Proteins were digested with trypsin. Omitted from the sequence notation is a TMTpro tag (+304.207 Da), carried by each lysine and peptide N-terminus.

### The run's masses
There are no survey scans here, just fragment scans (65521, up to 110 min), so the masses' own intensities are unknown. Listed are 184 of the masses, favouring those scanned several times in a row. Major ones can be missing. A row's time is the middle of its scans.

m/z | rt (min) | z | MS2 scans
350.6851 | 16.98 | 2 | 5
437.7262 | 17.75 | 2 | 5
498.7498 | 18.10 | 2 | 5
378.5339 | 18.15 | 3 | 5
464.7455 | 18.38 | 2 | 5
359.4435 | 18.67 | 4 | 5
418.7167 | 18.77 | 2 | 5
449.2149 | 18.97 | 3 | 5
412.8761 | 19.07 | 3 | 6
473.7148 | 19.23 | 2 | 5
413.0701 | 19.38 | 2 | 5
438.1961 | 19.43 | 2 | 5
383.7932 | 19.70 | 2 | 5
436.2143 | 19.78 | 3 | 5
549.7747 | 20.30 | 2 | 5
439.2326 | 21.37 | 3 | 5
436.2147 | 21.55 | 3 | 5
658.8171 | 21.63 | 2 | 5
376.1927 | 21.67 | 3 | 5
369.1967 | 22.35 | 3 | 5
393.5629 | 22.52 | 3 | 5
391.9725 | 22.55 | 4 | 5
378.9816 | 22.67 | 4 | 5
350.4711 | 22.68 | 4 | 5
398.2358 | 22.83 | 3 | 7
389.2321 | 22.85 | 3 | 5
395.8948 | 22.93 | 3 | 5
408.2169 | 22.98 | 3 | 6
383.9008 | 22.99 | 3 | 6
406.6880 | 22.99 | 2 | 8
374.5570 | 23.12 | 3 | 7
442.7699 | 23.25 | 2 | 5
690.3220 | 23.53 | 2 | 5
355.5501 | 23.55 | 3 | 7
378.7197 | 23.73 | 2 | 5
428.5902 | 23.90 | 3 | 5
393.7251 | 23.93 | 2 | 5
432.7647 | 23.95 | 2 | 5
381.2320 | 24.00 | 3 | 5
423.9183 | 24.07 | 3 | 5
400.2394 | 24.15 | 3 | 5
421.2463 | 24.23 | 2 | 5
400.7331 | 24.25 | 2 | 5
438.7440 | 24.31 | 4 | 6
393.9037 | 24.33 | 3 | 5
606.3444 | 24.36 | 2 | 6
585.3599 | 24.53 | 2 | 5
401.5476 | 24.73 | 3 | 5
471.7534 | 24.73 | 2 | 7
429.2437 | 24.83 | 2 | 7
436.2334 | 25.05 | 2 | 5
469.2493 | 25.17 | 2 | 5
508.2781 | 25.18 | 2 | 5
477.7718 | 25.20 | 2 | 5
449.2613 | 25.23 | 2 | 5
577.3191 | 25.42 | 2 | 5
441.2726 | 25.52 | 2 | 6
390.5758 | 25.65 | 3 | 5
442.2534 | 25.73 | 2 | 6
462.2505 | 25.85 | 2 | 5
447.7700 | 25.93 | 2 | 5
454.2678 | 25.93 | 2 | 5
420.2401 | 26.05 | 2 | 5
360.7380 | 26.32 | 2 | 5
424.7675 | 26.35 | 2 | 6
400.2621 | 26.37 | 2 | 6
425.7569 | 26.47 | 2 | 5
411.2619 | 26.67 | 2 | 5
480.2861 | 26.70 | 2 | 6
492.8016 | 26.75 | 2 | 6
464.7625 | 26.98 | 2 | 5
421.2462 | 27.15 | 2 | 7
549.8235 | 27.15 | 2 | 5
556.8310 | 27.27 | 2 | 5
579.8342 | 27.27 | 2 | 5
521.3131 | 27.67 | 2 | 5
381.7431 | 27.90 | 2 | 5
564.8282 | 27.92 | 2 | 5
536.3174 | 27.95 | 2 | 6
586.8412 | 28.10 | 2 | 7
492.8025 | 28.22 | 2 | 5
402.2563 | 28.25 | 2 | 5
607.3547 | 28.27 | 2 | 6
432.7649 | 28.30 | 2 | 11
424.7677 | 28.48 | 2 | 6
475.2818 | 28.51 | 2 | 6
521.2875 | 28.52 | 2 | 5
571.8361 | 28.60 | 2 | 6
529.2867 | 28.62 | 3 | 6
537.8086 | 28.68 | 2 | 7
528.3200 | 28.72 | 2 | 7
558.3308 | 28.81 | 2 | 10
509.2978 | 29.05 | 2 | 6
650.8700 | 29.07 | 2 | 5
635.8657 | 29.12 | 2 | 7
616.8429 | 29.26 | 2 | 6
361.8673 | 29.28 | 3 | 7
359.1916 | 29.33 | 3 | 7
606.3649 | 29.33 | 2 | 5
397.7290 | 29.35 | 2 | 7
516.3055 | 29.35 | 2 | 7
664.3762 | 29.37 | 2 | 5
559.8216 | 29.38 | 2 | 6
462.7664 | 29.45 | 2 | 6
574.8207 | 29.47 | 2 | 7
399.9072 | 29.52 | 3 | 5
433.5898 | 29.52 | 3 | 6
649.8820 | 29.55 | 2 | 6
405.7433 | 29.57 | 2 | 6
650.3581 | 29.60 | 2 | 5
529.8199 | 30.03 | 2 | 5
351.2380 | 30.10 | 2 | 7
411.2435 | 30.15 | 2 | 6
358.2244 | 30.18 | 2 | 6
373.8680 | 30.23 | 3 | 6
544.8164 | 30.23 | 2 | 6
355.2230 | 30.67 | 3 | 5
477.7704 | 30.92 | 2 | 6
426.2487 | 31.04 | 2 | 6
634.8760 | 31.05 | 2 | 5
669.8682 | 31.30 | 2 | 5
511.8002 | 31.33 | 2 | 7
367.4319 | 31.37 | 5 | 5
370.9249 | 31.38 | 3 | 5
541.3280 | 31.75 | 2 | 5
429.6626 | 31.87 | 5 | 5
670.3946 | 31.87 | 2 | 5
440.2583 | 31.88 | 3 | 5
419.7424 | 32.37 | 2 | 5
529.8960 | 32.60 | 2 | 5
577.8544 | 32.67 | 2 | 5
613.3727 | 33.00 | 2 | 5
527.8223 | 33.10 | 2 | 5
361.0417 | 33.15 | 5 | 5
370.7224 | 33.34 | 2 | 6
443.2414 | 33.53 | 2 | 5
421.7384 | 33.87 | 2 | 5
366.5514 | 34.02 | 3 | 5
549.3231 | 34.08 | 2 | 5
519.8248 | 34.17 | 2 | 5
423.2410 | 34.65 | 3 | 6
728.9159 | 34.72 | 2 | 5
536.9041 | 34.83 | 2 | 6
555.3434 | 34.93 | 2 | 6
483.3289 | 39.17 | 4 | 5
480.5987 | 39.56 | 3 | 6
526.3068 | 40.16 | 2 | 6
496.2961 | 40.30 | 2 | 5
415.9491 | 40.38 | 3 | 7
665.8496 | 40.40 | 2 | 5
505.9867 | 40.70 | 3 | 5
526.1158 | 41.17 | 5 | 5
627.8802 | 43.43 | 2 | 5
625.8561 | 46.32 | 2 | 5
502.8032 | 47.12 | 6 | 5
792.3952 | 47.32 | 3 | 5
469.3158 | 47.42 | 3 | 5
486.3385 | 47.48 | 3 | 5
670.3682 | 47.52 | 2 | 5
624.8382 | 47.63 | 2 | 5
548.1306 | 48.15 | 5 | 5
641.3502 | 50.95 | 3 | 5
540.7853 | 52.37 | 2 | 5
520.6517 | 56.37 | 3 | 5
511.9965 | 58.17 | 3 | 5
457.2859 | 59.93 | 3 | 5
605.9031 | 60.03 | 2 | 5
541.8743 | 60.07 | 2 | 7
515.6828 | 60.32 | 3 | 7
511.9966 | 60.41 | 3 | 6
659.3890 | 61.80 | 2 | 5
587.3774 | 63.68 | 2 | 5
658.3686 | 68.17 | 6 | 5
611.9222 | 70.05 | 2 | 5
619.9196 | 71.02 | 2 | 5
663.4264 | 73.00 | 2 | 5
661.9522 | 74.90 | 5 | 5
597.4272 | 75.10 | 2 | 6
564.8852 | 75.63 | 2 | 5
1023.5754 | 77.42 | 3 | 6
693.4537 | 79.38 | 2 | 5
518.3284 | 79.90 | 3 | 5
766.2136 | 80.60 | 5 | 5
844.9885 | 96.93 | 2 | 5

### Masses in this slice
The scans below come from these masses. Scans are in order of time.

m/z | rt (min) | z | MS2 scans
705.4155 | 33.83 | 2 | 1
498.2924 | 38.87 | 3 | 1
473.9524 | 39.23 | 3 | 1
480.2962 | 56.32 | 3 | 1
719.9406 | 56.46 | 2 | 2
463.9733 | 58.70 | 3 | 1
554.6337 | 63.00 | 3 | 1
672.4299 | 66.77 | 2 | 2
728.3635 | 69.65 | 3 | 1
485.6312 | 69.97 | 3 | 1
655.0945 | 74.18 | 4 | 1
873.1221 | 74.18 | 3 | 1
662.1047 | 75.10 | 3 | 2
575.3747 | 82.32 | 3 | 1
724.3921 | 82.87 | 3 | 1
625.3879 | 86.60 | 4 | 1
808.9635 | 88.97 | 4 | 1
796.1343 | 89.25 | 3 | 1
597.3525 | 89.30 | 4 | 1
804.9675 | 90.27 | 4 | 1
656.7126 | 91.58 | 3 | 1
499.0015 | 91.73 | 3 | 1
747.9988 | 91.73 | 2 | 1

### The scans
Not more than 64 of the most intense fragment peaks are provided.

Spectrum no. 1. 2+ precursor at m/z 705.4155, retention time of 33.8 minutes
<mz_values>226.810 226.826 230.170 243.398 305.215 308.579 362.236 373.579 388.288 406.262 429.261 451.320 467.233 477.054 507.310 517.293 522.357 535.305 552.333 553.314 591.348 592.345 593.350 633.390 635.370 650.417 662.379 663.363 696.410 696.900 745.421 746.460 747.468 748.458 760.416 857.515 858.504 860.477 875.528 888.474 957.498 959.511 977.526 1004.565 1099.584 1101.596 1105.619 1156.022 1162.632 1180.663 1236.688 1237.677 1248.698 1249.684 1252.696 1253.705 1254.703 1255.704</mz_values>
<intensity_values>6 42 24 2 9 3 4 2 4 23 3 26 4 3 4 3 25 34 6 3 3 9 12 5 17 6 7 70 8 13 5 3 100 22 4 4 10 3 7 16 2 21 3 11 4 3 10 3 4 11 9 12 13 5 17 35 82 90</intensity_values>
Explained peaks: 451.32 -> y1, 522.36 -> y2, 650.42 -> y3, 747.47 -> y4, 875.53 -> y5, 1004.57 -> y6, 406.26 -> b1, 535.31 -> b2, 663.36 -> b3, 760.42 -> b4, 888.47 -> b5, 959.51 -> b6, 633.39 -> y3-NH3, 858.50 -> y5-NH3, 517.29 -> b2-H2O, 507.31 -> a2, 635.37 -> a3, 860.48 -> a5, 696.41 -> p-H2O^2, 696.90 -> p-NH3^2, 305.22 -> tag ion
Peptide candidates:
#1 TQ(deam)QPQAK | 99%

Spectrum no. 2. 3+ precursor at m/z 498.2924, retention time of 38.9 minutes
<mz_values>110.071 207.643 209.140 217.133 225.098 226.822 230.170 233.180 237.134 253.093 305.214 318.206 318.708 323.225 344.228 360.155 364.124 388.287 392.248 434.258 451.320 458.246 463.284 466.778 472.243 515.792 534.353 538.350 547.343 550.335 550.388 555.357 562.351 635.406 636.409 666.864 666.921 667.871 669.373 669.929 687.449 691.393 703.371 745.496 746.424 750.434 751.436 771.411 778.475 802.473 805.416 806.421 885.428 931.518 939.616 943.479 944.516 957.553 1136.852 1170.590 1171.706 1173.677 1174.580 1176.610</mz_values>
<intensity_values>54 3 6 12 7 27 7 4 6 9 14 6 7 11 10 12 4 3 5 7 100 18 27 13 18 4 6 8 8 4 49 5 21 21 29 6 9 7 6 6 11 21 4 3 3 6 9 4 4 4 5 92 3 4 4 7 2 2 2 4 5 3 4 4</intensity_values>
Explained peaks: 451.32 -> y1, 550.39 -> y2, 687.45 -> y3, 344.23 -> y3^2, 802.47 -> y4, 931.52 -> y5, 515.79 -> y6^2, 392.25 -> b1, 463.28 -> b2, 562.35 -> b3, 691.39 -> b4, 806.42 -> b5, 943.48 -> b6, 472.24 -> b6^2, 534.35 -> a3, 209.14 -> internal HV-CO, 225.10 -> internal DH-CO, 237.13 -> internal HV, 253.09 -> internal DH, 110.07 -> imm. H, 305.21 -> tag ion
Peptide candidates:
#1 SAVEDHVK | 99%

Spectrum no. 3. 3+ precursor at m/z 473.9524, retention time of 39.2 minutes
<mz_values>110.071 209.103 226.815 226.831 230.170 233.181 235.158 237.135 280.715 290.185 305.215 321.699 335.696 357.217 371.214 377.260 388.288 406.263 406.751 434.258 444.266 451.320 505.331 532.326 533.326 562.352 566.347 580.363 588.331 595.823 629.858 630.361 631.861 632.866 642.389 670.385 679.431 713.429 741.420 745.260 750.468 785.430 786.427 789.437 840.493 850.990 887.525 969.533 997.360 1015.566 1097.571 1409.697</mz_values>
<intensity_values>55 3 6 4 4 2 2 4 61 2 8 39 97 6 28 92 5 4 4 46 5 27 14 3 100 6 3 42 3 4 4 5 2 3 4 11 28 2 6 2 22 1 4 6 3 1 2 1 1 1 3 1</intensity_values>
Explained peaks: 451.32 -> y1, 580.36 -> y2, 679.43 -> y3, 750.47 -> y4, 887.53 -> y5, 444.27 -> y5^2, 434.26 -> b1, 533.33 -> b2, 670.39 -> b3, 335.70 -> b3^2, 741.42 -> b4, 371.21 -> b4^2, 840.49 -> b5, 969.53 -> b6, 562.35 -> y2-H2O, 406.26 -> a1, 505.33 -> a2, 642.39 -> a3, 713.43 -> a4, 209.10 -> internal HA, 237.14 -> internal VH, 110.07 -> imm. H, 305.22 -> tag ion
Peptide candidates:
#1 EVHAVEK | 99%

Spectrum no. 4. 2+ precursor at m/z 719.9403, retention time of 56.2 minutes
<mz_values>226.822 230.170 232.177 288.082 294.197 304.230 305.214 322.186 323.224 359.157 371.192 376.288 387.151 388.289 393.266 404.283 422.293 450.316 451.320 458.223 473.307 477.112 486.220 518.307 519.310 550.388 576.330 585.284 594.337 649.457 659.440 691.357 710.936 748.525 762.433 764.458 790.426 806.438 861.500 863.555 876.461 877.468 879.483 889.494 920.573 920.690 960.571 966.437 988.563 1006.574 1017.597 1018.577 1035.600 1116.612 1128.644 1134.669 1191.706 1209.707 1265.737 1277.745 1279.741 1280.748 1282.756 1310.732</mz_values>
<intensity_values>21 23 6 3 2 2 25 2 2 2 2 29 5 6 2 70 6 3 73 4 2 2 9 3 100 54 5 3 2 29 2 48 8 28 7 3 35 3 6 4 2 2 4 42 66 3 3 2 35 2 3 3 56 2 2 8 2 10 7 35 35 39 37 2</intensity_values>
Explained peaks: 451.32 -> y1, 550.39 -> y2, 649.46 -> y3, 748.53 -> y4, 863.56 -> y5, 920.57 -> y6, 1035.60 -> y7, 518.31 -> y7^2, 404.28 -> b1, 519.31 -> b2, 576.33 -> b3, 691.36 -> b4, 790.43 -> b5, 889.49 -> b6, 988.56 -> b7, 1017.60 -> y7-H2O, 1018.58 -> y7-NH3, 376.29 -> a1, 762.43 -> a5, 861.50 -> a6, 960.57 -> a7, 710.94 -> p-H2O^2, 288.08 -> internal N(deam)GD, 371.19 -> internal GDVV, 387.15 -> internal N(deam)GDV, 305.21 -> tag ion
Peptide candidates:
#1 VN(deam)GDVVVK | 99%

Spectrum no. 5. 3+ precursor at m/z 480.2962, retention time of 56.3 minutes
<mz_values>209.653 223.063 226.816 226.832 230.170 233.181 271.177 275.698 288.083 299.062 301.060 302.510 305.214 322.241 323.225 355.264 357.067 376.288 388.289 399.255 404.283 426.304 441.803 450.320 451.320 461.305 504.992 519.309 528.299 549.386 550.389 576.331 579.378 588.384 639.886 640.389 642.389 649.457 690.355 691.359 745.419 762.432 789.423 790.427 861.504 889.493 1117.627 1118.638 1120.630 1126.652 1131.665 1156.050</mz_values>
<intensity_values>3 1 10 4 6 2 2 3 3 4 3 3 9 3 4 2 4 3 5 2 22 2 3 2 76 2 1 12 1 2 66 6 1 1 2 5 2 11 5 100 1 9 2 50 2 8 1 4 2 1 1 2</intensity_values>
The same neutral mass as scan 4, at another charge and at about the same time. Shared peaks include that scan's b2, b3, b4, b5, b6, y1, y2 and y3.
Explained peaks: 451.32 -> y1, 550.39 -> y2, 275.70 -> y2^2, 649.46 -> y3, 404.28 -> b1, 519.31 -> b2, 576.33 -> b3, 691.36 -> b4, 790.43 -> b5, 889.49 -> b6, 376.29 -> a1, 762.43 -> a5, 861.50 -> a6, 288.08 -> internal N(deam)GD, 305.21 -> tag ion
Peptide candidates:
#1 VN(deam)GDVVVK | 99%

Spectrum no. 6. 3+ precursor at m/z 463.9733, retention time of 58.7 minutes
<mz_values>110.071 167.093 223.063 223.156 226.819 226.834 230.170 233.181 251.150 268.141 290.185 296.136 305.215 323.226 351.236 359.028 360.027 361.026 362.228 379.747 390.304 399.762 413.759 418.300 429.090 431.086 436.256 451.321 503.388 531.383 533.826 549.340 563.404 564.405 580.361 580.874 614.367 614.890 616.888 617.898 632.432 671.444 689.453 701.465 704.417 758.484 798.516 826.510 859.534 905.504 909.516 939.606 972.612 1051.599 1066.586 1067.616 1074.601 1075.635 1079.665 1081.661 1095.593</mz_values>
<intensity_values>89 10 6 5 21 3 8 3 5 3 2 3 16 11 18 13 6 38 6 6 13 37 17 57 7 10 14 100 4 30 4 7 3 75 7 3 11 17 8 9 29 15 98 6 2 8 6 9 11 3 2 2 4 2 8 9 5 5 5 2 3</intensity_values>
Explained peaks: 451.32 -> y1, 564.41 -> y2, 701.47 -> y3, 351.24 -> y3^2, 758.48 -> y4, 379.75 -> y4^2, 859.53 -> y5, 972.61 -> y6, 418.30 -> b1, 531.38 -> b2, 632.43 -> b3, 689.45 -> b4, 826.51 -> b5, 413.76 -> b5^2, 671.44 -> b4-H2O, 390.30 -> a1, 503.39 -> a2, 798.52 -> a5, 223.16 -> internal HL-CO, 251.15 -> internal HL, 296.14 -> internal TGH, 110.07 -> imm. H, 305.22 -> tag ion
Peptide candidates:
#1 LITGHLK | 99%

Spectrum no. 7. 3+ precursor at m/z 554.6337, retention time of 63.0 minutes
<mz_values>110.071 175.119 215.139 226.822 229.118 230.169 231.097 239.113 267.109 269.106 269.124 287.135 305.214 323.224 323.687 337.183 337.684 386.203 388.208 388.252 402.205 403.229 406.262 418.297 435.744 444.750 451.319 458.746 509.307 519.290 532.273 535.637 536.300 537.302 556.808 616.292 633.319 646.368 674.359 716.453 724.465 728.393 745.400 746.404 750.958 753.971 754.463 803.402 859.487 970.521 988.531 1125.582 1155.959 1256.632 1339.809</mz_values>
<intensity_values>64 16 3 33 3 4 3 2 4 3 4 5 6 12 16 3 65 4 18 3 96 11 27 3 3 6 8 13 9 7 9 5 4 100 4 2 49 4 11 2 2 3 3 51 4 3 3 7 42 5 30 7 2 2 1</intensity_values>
Explained peaks: 175.12 -> y1, 403.23 -> y3, 532.27 -> y4, 633.32 -> y5, 746.40 -> y6, 859.49 -> y7, 988.53 -> y8, 1125.58 -> y9, 1256.63 -> y10, 406.26 -> b1, 537.30 -> b2, 674.36 -> b3, 337.68 -> b3^2, 803.40 -> b4, 402.21 -> b4^2, 458.75 -> b5^2, 287.14 -> y2-NH3, 386.20 -> y3-NH3, 616.29 -> y5-NH3, 728.39 -> y6-H2O, 970.52 -> y8-H2O, 519.29 -> b2-H2O, 556.81 -> b7-H2O^2, 509.31 -> a2, 646.37 -> a3, 215.14 -> internal IT, 229.12 -> internal EV, 231.10 -> internal TE, 239.11 -> internal HE-CO, 267.11 -> internal HE, 269.11 -> internal MH, 110.07 -> imm. H, 305.21 -> tag ion
Peptide candidates:
#1 TMHEIITEVER | 99%

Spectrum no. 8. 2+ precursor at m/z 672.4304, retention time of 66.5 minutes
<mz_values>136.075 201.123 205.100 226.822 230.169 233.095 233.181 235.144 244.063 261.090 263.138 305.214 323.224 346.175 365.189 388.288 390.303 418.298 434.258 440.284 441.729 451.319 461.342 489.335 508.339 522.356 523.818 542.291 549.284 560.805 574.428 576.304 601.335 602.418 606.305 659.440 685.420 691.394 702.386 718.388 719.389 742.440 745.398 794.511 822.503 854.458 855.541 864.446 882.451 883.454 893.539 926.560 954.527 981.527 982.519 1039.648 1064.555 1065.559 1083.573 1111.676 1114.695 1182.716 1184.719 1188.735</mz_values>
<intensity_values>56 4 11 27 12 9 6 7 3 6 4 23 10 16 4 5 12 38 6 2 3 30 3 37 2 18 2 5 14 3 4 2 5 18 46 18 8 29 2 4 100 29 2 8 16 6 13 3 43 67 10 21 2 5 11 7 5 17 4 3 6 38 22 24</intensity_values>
Explained peaks: 451.32 -> y1, 522.36 -> y2, 685.42 -> y3, 742.44 -> y4, 926.56 -> y6, 418.30 -> b1, 489.34 -> b2, 602.42 -> b3, 659.44 -> b4, 822.50 -> b5, 893.54 -> b6, 390.30 -> a1, 461.34 -> a2, 574.43 -> a3, 794.51 -> a5, 136.08 -> imm. Y, 305.21 -> tag ion
Peptide candidates:
#1 LALGYAK | 99%

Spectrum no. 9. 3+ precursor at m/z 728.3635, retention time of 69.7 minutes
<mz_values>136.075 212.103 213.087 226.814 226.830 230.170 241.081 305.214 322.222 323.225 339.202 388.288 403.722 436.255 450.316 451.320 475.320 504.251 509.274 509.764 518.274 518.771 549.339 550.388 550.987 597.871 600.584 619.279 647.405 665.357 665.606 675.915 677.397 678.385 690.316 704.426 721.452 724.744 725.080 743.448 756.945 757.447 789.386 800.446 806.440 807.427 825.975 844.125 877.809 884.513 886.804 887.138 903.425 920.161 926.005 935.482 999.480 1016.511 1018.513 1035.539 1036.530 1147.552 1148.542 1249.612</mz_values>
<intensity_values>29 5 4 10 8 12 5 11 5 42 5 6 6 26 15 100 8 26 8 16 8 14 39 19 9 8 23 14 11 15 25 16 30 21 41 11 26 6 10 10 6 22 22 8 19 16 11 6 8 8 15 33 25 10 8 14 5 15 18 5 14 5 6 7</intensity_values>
Explained peaks: 504.25 -> y5, 619.28 -> y6, 690.32 -> y7, 789.39 -> y8, 903.43 -> y9, 1016.51 -> y10, 1147.55 -> y11, 436.26 -> b1, 549.34 -> b2, 677.40 -> b3, 806.44 -> b4, 935.48 -> b5, 1036.53 -> b6, 999.48 -> y10-NH3, 1018.51 -> b6-H2O, 305.21 -> tag ion
Peptide candidates:
#1 MIQEQ(deam)TMLNVADNSGAR | 98%

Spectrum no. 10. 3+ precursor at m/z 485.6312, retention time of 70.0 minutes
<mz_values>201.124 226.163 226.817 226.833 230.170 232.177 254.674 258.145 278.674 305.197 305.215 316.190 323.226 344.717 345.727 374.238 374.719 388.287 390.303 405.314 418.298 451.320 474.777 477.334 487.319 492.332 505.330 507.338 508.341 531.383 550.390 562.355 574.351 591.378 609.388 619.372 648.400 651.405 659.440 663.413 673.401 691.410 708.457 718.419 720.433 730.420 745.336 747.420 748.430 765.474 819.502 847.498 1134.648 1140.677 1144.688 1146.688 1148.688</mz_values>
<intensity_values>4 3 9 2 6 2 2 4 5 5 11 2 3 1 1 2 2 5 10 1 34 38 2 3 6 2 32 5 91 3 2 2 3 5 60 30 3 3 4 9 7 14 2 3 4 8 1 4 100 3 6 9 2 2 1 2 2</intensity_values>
Explained peaks: none made
Peptide candidates: unidentified

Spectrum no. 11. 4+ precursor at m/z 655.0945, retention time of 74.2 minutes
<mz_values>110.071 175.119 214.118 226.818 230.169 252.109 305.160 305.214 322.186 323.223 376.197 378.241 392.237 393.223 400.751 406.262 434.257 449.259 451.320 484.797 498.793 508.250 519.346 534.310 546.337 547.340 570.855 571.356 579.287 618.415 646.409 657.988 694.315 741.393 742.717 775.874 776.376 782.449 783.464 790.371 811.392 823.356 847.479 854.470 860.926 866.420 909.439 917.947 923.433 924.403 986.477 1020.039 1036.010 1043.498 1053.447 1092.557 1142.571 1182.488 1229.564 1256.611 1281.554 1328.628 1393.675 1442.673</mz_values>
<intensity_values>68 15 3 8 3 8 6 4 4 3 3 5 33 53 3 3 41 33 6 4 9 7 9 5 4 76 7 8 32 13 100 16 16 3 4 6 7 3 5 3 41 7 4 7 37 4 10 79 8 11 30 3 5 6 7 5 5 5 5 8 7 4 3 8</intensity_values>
Explained peaks: 175.12 -> y1, 322.19 -> y2, 393.22 -> y3, 508.25 -> y4, 579.29 -> y5, 694.32 -> y6, 823.36 -> y7, 924.40 -> y8, 1053.45 -> y9, 1182.49 -> y10, 1281.55 -> y11, 775.87 -> y13^2, 811.39 -> y14^2, 860.93 -> y15^2, 917.95 -> y16^2, 986.48 -> y17^2, 657.99 -> y17^3, 1036.01 -> y18^2, 1092.56 -> y19^2, 434.26 -> b1, 547.34 -> b2, 646.41 -> b3, 783.46 -> b4, 392.24 -> b4^2, 449.26 -> b5^2, 498.79 -> b6^2, 534.31 -> b7^2, 847.48 -> b12^2, 1020.04 -> b15^2, 305.16 -> y2-NH3, 376.20 -> y3-NH3, 909.44 -> y16-NH3^2, 406.26 -> a1, 519.35 -> a2, 618.42 -> a3, 214.12 -> internal NV, 252.11 -> internal HN, 110.07 -> imm. H, 305.21 -> tag ion, 776.38 -> y13^2 iso1
Peptide candidates:
#1 ELVHNVALRVEETEDADAFR | 99%

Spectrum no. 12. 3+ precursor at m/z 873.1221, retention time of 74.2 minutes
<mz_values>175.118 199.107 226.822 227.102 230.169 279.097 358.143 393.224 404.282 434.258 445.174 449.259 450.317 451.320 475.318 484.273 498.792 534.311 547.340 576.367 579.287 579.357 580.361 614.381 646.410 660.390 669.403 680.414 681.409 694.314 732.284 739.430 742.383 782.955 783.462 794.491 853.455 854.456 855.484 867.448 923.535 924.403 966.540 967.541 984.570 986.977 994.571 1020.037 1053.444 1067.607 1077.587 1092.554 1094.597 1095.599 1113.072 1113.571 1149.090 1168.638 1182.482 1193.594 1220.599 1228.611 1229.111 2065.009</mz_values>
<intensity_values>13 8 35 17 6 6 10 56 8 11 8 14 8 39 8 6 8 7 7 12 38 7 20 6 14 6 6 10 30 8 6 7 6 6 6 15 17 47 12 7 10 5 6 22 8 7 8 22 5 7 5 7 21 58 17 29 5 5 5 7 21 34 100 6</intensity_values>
Same neutral mass as scan 11, at another charge and at about the same time. Recurring here: scan 11's y1, y3, y5, y6, y8, y9, y10 and y19^2.
Explained peaks: 175.12 -> y1, 393.22 -> y3, 579.29 -> y5, 694.31 -> y6, 924.40 -> y8, 1053.44 -> y9, 1182.48 -> y10, 1092.55 -> y19^2, 434.26 -> b1, 547.34 -> b2, 646.41 -> b3, 783.46 -> b4, 449.26 -> b5^2, 498.79 -> b6^2, 1067.61 -> b7, 534.31 -> b7^2, 782.96 -> b11^2, 1020.04 -> b15^2, 1113.07 -> b17^2, 660.39 -> b9-NH3^2, 867.45 -> p-NH3^3, 1113.57 -> b17^2 iso1
Peptide candidates:
#1 ELVHNVALRVEETEDADAFR | 99%

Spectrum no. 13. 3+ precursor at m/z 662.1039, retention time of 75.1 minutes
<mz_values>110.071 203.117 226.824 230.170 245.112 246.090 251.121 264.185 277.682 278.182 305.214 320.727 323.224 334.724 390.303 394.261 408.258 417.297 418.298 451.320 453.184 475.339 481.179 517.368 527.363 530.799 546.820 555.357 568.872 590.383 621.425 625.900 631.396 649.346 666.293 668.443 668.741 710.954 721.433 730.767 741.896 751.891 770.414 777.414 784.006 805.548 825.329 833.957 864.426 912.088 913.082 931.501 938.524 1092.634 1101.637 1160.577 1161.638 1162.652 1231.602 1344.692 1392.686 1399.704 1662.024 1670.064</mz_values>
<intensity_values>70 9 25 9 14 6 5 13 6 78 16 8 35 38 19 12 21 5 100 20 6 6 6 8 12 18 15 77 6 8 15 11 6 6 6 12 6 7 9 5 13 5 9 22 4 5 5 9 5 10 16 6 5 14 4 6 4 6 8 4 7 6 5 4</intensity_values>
Explained peaks: 451.32 -> y1, 621.43 -> y3, 805.55 -> y5, 784.01 -> y9^2, 418.30 -> b1, 475.34 -> b3^2, 590.38 -> b5^2, 625.90 -> b6^2, 710.95 -> b8^2, 390.30 -> a1, 305.21 -> tag ion
Peptide candidates:
#1 IKVTEALGIK | 85%
#2 another sequence or form | 15%

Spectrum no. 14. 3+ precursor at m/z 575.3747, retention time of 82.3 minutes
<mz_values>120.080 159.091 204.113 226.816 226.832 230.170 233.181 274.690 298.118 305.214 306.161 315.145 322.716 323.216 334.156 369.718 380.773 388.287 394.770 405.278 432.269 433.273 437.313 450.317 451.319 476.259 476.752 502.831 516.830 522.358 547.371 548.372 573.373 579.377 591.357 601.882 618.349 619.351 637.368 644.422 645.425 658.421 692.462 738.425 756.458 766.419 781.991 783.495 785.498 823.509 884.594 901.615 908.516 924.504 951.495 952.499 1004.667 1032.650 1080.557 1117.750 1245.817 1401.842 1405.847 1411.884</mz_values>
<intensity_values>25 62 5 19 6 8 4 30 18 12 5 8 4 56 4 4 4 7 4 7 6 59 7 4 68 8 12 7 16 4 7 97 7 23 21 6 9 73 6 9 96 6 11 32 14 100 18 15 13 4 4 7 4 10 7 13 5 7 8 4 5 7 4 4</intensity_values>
Explained peaks: 451.32 -> y1, 522.36 -> y2, 579.38 -> y3, 692.46 -> y4, 823.51 -> y5, 394.77 -> b4^2, 901.62 -> b5, 1032.65 -> b6, 516.83 -> b6^2, 573.37 -> b7^2, 601.88 -> b8^2, 658.42 -> b3-NH3, 884.59 -> b5-NH3, 305.21 -> tag ion
Peptide candidates:
#1 RTLLLMLGAK | 90%
Apparently also in the isolation window: QWFWQPPK, 3+, precursor 575.66. Ions: 548.37 -> y2, 619.35 -> b2, 645.43 -> y3, 766.42 -> b3, 952.50 -> b4, 1080.56 -> b5

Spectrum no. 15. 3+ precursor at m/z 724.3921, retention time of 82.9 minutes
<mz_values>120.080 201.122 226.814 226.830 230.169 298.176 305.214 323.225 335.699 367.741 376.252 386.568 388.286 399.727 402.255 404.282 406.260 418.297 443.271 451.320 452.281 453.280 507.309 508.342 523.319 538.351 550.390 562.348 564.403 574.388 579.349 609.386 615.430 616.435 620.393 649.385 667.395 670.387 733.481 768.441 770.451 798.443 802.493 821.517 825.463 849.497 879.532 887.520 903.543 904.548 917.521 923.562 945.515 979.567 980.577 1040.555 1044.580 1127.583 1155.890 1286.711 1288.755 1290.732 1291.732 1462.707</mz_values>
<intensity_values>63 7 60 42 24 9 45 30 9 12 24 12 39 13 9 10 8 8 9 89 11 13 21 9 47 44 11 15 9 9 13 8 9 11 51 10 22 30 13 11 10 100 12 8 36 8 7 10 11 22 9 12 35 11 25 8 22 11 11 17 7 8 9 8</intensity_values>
Explained peaks: 451.32 -> y1, 538.35 -> y2, 667.40 -> y3, 768.44 -> y4, 825.46 -> y5, 1040.56 -> y7, 1127.58 -> y8, 376.25 -> b1, 523.32 -> b2, 670.39 -> b3, 798.44 -> b4, 945.52 -> b5, 1044.58 -> b6, 649.39 -> y3-H2O, 770.45 -> a4, 917.52 -> a5, 120.08 -> imm. F, 305.21 -> tag ion
Peptide candidates:
#1 AFFQFVSSQGTESK | 99%

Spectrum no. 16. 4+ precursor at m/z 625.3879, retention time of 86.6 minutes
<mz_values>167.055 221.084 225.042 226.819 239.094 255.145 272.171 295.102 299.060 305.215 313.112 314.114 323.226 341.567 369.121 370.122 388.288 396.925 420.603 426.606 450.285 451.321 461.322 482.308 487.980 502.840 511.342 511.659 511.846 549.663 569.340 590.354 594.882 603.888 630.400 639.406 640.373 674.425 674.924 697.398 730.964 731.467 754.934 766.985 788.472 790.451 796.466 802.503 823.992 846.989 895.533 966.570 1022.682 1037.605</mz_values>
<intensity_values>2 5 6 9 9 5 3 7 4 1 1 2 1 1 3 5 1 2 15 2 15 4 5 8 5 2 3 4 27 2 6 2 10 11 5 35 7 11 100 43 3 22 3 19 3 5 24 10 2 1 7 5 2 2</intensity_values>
Explained peaks: 272.17 -> y2, 482.31 -> y4, 569.34 -> y5, 640.37 -> y6, 697.40 -> y7, 796.47 -> y8, 895.53 -> y9, 966.57 -> y10, 1037.61 -> y11, 461.32 -> b3^2, 1022.68 -> b4, 511.85 -> b4^2, 603.89 -> b6^2, 639.41 -> b7^2, 674.92 -> b8^2, 731.47 -> b9^2, 766.99 -> b10^2, 802.50 -> b11^2, 255.15 -> y2-NH3, 502.84 -> b4-H2O^2, 594.88 -> b6-H2O^2, 630.40 -> b7-H2O^2, 305.22 -> tag ion
Peptide candidates:
#1 KALTPSAALAAVVGASPLPR | 99%

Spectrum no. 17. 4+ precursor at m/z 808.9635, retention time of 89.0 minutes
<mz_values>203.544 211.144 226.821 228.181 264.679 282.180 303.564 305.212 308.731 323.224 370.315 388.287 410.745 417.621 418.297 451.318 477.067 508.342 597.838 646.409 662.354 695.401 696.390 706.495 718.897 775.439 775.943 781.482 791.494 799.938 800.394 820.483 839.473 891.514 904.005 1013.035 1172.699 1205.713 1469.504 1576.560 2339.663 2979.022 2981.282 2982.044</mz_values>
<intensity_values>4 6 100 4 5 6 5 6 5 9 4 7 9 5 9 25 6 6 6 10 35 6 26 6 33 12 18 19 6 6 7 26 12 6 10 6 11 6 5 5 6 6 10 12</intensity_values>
Explained peaks: 451.32 -> y1, 820.48 -> y5, 410.75 -> y5^2, 891.51 -> y6, 1172.70 -> y9, 800.39 -> b4, 597.84 -> b8^2, 662.35 -> b9^2, 718.90 -> b10^2, 775.44 -> b11^2, 839.47 -> b12^2, 282.18 -> internal PLA, 305.21 -> tag ion, 775.94 -> b11^2 iso1
Peptide candidates:
#1 M(ox)PNHPLALELLQQVGVPLAAPSANK | 90%

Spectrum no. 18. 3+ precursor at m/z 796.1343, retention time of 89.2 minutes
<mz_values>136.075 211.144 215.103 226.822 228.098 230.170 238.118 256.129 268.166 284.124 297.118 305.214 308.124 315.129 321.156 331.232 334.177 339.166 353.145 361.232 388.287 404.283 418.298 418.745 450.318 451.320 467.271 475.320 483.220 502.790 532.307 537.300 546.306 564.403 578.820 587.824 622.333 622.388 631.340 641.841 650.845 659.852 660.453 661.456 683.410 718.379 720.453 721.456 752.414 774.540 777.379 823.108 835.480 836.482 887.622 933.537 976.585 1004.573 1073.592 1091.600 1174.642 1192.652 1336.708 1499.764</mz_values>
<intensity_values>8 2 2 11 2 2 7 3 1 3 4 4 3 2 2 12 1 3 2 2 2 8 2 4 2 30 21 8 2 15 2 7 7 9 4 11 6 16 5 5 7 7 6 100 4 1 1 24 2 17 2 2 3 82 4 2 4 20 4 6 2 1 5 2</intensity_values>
Explained peaks: 451.32 -> y1, 564.40 -> y2, 661.46 -> y3, 331.23 -> y3^2, 774.54 -> y4, 887.62 -> y5, 404.28 -> b1, 475.32 -> b2, 622.39 -> b3, 721.46 -> b4, 836.48 -> b5, 933.54 -> b6, 1004.57 -> b7, 1091.60 -> b8, 1192.65 -> b9, 1336.71 -> b11, 1499.76 -> b12, 1073.59 -> b8-H2O, 1174.64 -> b9-H2O, 211.14 -> internal LP, 215.10 -> internal VD, 238.12 -> internal PAS-H2O, 256.13 -> internal PAS, 284.12 -> internal DPA, 308.12 -> internal SGY, 334.18 -> internal GYL, 136.08 -> imm. Y, 305.21 -> tag ion
Peptide candidates:
#1 VAFVDPASTSGYLLPLK | 99%

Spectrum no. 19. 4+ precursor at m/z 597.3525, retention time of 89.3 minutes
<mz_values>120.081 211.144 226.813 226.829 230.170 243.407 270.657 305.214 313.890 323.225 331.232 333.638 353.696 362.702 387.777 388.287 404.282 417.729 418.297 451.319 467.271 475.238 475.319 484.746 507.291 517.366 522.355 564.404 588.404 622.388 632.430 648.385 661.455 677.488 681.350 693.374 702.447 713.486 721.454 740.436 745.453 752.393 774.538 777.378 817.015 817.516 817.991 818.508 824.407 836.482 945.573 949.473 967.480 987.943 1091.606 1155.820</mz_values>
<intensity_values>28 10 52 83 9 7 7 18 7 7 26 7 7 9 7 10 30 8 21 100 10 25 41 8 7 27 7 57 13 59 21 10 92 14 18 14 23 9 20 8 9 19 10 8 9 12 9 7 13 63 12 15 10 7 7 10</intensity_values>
Same neutral mass as scan 18, in a different charge state and at about the same time. The peaks in common include scan 18's b4, b5, b8, y1, y2, y3, y3^2 and y4.
Explained peaks: 451.32 -> y1, 564.40 -> y2, 661.46 -> y3, 331.23 -> y3^2, 774.54 -> y4, 387.78 -> y4^2, 404.28 -> b1, 475.32 -> b2, 622.39 -> b3, 721.45 -> b4, 836.48 -> b5, 1091.61 -> b8, 211.14 -> internal LP, 120.08 -> imm. F, 305.21 -> tag ion
Peptide candidates:
#1 VAFVDPASTSGYLLPLK | 99%

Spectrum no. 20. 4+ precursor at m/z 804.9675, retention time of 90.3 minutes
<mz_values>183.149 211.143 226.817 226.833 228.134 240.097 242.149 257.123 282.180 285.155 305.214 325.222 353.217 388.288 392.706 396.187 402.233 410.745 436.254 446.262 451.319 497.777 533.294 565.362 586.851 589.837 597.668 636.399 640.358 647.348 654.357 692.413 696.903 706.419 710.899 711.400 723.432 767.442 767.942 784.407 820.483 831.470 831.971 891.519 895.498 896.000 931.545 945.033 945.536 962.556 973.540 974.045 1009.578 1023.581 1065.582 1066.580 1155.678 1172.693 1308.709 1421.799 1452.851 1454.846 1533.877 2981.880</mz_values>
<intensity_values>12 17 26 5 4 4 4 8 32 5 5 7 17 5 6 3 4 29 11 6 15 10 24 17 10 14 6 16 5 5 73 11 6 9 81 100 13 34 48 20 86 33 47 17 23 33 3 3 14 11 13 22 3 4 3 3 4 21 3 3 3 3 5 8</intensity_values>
Against scan 17, this peptide measures about 15.98 Da lighter. Recurring here: that scan's y1, y5, y5^2, y6 and y9. Shifted by that mass, divided by the ion's charge: that scan's b4 to 784.41, b8^2 to 589.84, b9^2 to 654.36, b10^2 to 710.90, b11^2 to 767.44.
Explained peaks: 451.32 -> y1, 565.36 -> y2, 636.40 -> y3, 723.43 -> y4, 820.48 -> y5, 410.75 -> y5^2, 891.52 -> y6, 446.26 -> y6^2, 962.56 -> y7, 1172.69 -> y9, 586.85 -> y9^2, 436.25 -> b1, 647.35 -> b3, 784.41 -> b4, 392.71 -> b4^2, 497.78 -> b6^2, 1065.58 -> b7, 533.29 -> b7^2, 589.84 -> b8^2, 654.36 -> b9^2, 710.90 -> b10^2, 1533.88 -> b11, 767.44 -> b11^2, 831.47 -> b12^2, 895.50 -> b13^2, 945.03 -> b14^2, 973.54 -> b15^2, 353.22 -> y4-H2O^2, 402.23 -> y5-NH3^2, 945.54 -> y7-NH3, 183.15 -> internal PL-CO, 211.14 -> internal PL, 228.13 -> internal QV, 242.15 -> internal LQ, 257.12 -> internal QQ, 282.18 -> internal PLA, 285.16 -> internal QVG, 305.21 -> tag ion, 711.40 -> b10^2 iso1, 767.94 -> b11^2 iso1, 831.97 -> b12^2 iso1, 896.00 -> b13^2 iso1, 974.05 -> b15^2 iso1, 1066.58 -> b7 iso1
Peptide candidates:
#1 MPNHPLALELLQQVGVPLAAPSANK | 99%

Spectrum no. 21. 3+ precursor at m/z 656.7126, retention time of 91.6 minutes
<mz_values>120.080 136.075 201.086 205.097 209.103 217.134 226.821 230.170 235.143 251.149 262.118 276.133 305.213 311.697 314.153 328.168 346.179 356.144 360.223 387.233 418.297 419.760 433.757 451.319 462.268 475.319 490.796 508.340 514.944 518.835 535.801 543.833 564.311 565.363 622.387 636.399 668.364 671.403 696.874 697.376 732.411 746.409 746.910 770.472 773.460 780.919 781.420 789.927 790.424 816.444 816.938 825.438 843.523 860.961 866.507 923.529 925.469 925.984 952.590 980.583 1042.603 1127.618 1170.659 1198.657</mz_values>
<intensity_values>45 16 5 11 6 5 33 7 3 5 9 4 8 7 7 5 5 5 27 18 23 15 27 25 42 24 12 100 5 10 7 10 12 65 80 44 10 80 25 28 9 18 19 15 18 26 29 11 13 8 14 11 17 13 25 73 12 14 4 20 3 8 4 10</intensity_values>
Explained peaks: 451.32 -> y1, 508.34 -> y2, 671.40 -> y3, 770.47 -> y4, 418.30 -> b1, 565.36 -> b2, 622.39 -> b3, 866.51 -> b5, 923.53 -> b6, 1127.62 -> b8, 1198.66 -> b9, 1170.66 -> a9, 205.10 -> internal FG, 262.12 -> internal GFG, 276.13 -> internal FGA, 120.08 -> imm. F, 136.08 -> imm. Y, 305.21 -> tag ion
Peptide candidates:
#1 LFGPFGFGAVYGK | 99%

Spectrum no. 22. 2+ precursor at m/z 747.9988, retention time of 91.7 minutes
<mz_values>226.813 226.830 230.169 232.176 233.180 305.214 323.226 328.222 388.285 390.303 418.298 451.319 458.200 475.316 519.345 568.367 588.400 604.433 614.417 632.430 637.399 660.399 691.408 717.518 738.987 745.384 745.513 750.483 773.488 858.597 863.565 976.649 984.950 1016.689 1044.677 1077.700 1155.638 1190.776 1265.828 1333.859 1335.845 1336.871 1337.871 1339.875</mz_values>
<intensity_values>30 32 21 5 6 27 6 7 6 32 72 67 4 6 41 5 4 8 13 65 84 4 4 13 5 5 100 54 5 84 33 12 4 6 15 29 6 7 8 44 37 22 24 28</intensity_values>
Explained peaks: 451.32 -> y1, 637.40 -> y2, 750.48 -> y3, 863.57 -> y4, 976.65 -> y5, 1077.70 -> y6, 418.30 -> b1, 519.35 -> b2, 632.43 -> b3, 745.51 -> b4, 858.60 -> b5, 1044.68 -> b6, 614.42 -> b3-H2O, 390.30 -> a1, 604.43 -> a3, 717.52 -> a4, 738.99 -> p-H2O^2, 328.22 -> internal TLL, 305.21 -> tag ion
Peptide candidates:
#1 ITLLLWK | 99%

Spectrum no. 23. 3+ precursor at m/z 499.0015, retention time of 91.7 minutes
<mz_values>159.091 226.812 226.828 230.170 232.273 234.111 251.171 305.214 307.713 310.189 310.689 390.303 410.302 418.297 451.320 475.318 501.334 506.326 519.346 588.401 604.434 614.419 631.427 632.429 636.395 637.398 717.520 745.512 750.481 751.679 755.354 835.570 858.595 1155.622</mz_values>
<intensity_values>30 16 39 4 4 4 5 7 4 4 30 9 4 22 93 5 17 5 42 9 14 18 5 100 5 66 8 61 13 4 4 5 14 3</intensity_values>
Same neutral mass as scan 22, in a different charge state and at about the same time. Shared peaks include that scan's b1, b2, b3, b4, b5, y1, y2 and y3.
Explained peaks: 451.32 -> y1, 637.40 -> y2, 750.48 -> y3, 418.30 -> b1, 519.35 -> b2, 632.43 -> b3, 745.51 -> b4, 858.60 -> b5, 310.69 -> y2-NH3^2, 501.33 -> b2-H2O, 614.42 -> b3-H2O, 390.30 -> a1, 604.43 -> a3, 717.52 -> a4, 159.09 -> imm. W, 305.21 -> tag ion
Peptide candidates:
#1 ITLLLWK | 99%

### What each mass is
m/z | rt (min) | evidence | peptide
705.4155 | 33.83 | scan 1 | TQ(deam)QPQAK
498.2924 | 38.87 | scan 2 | SAVEDHVK
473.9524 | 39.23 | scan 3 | EVHAVEK
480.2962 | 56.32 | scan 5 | VN(deam)GDVVVK
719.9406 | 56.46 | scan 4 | VN(deam)GDVVVK
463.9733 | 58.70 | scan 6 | LITGHLK
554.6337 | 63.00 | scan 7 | TMHEIITEVER
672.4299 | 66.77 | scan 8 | LALGYAK
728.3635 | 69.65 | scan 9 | MIQEQ(deam)TMLNVADNSGAR
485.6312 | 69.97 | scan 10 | not assigned
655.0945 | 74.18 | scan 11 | ELVHNVALRVEETEDADAFR
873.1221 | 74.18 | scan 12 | ELVHNVALRVEETEDADAFR
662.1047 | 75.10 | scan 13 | IKVTEALGIK
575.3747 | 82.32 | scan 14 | RTLLLMLGAK
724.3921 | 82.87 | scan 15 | AFFQFVSSQGTESK
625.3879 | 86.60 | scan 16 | KALTPSAALAAVVGASPLPR
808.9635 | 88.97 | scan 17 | M(ox)PNHPLALELLQQVGVPLAAPSANK
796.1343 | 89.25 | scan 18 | VAFVDPASTSGYLLPLK
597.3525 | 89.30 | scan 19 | VAFVDPASTSGYLLPLK
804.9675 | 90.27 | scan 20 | MPNHPLALELLQQVGVPLAAPSANK
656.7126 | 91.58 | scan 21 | LFGPFGFGAVYGK
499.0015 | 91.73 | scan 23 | ITLLLWK
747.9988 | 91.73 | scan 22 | ITLLLWK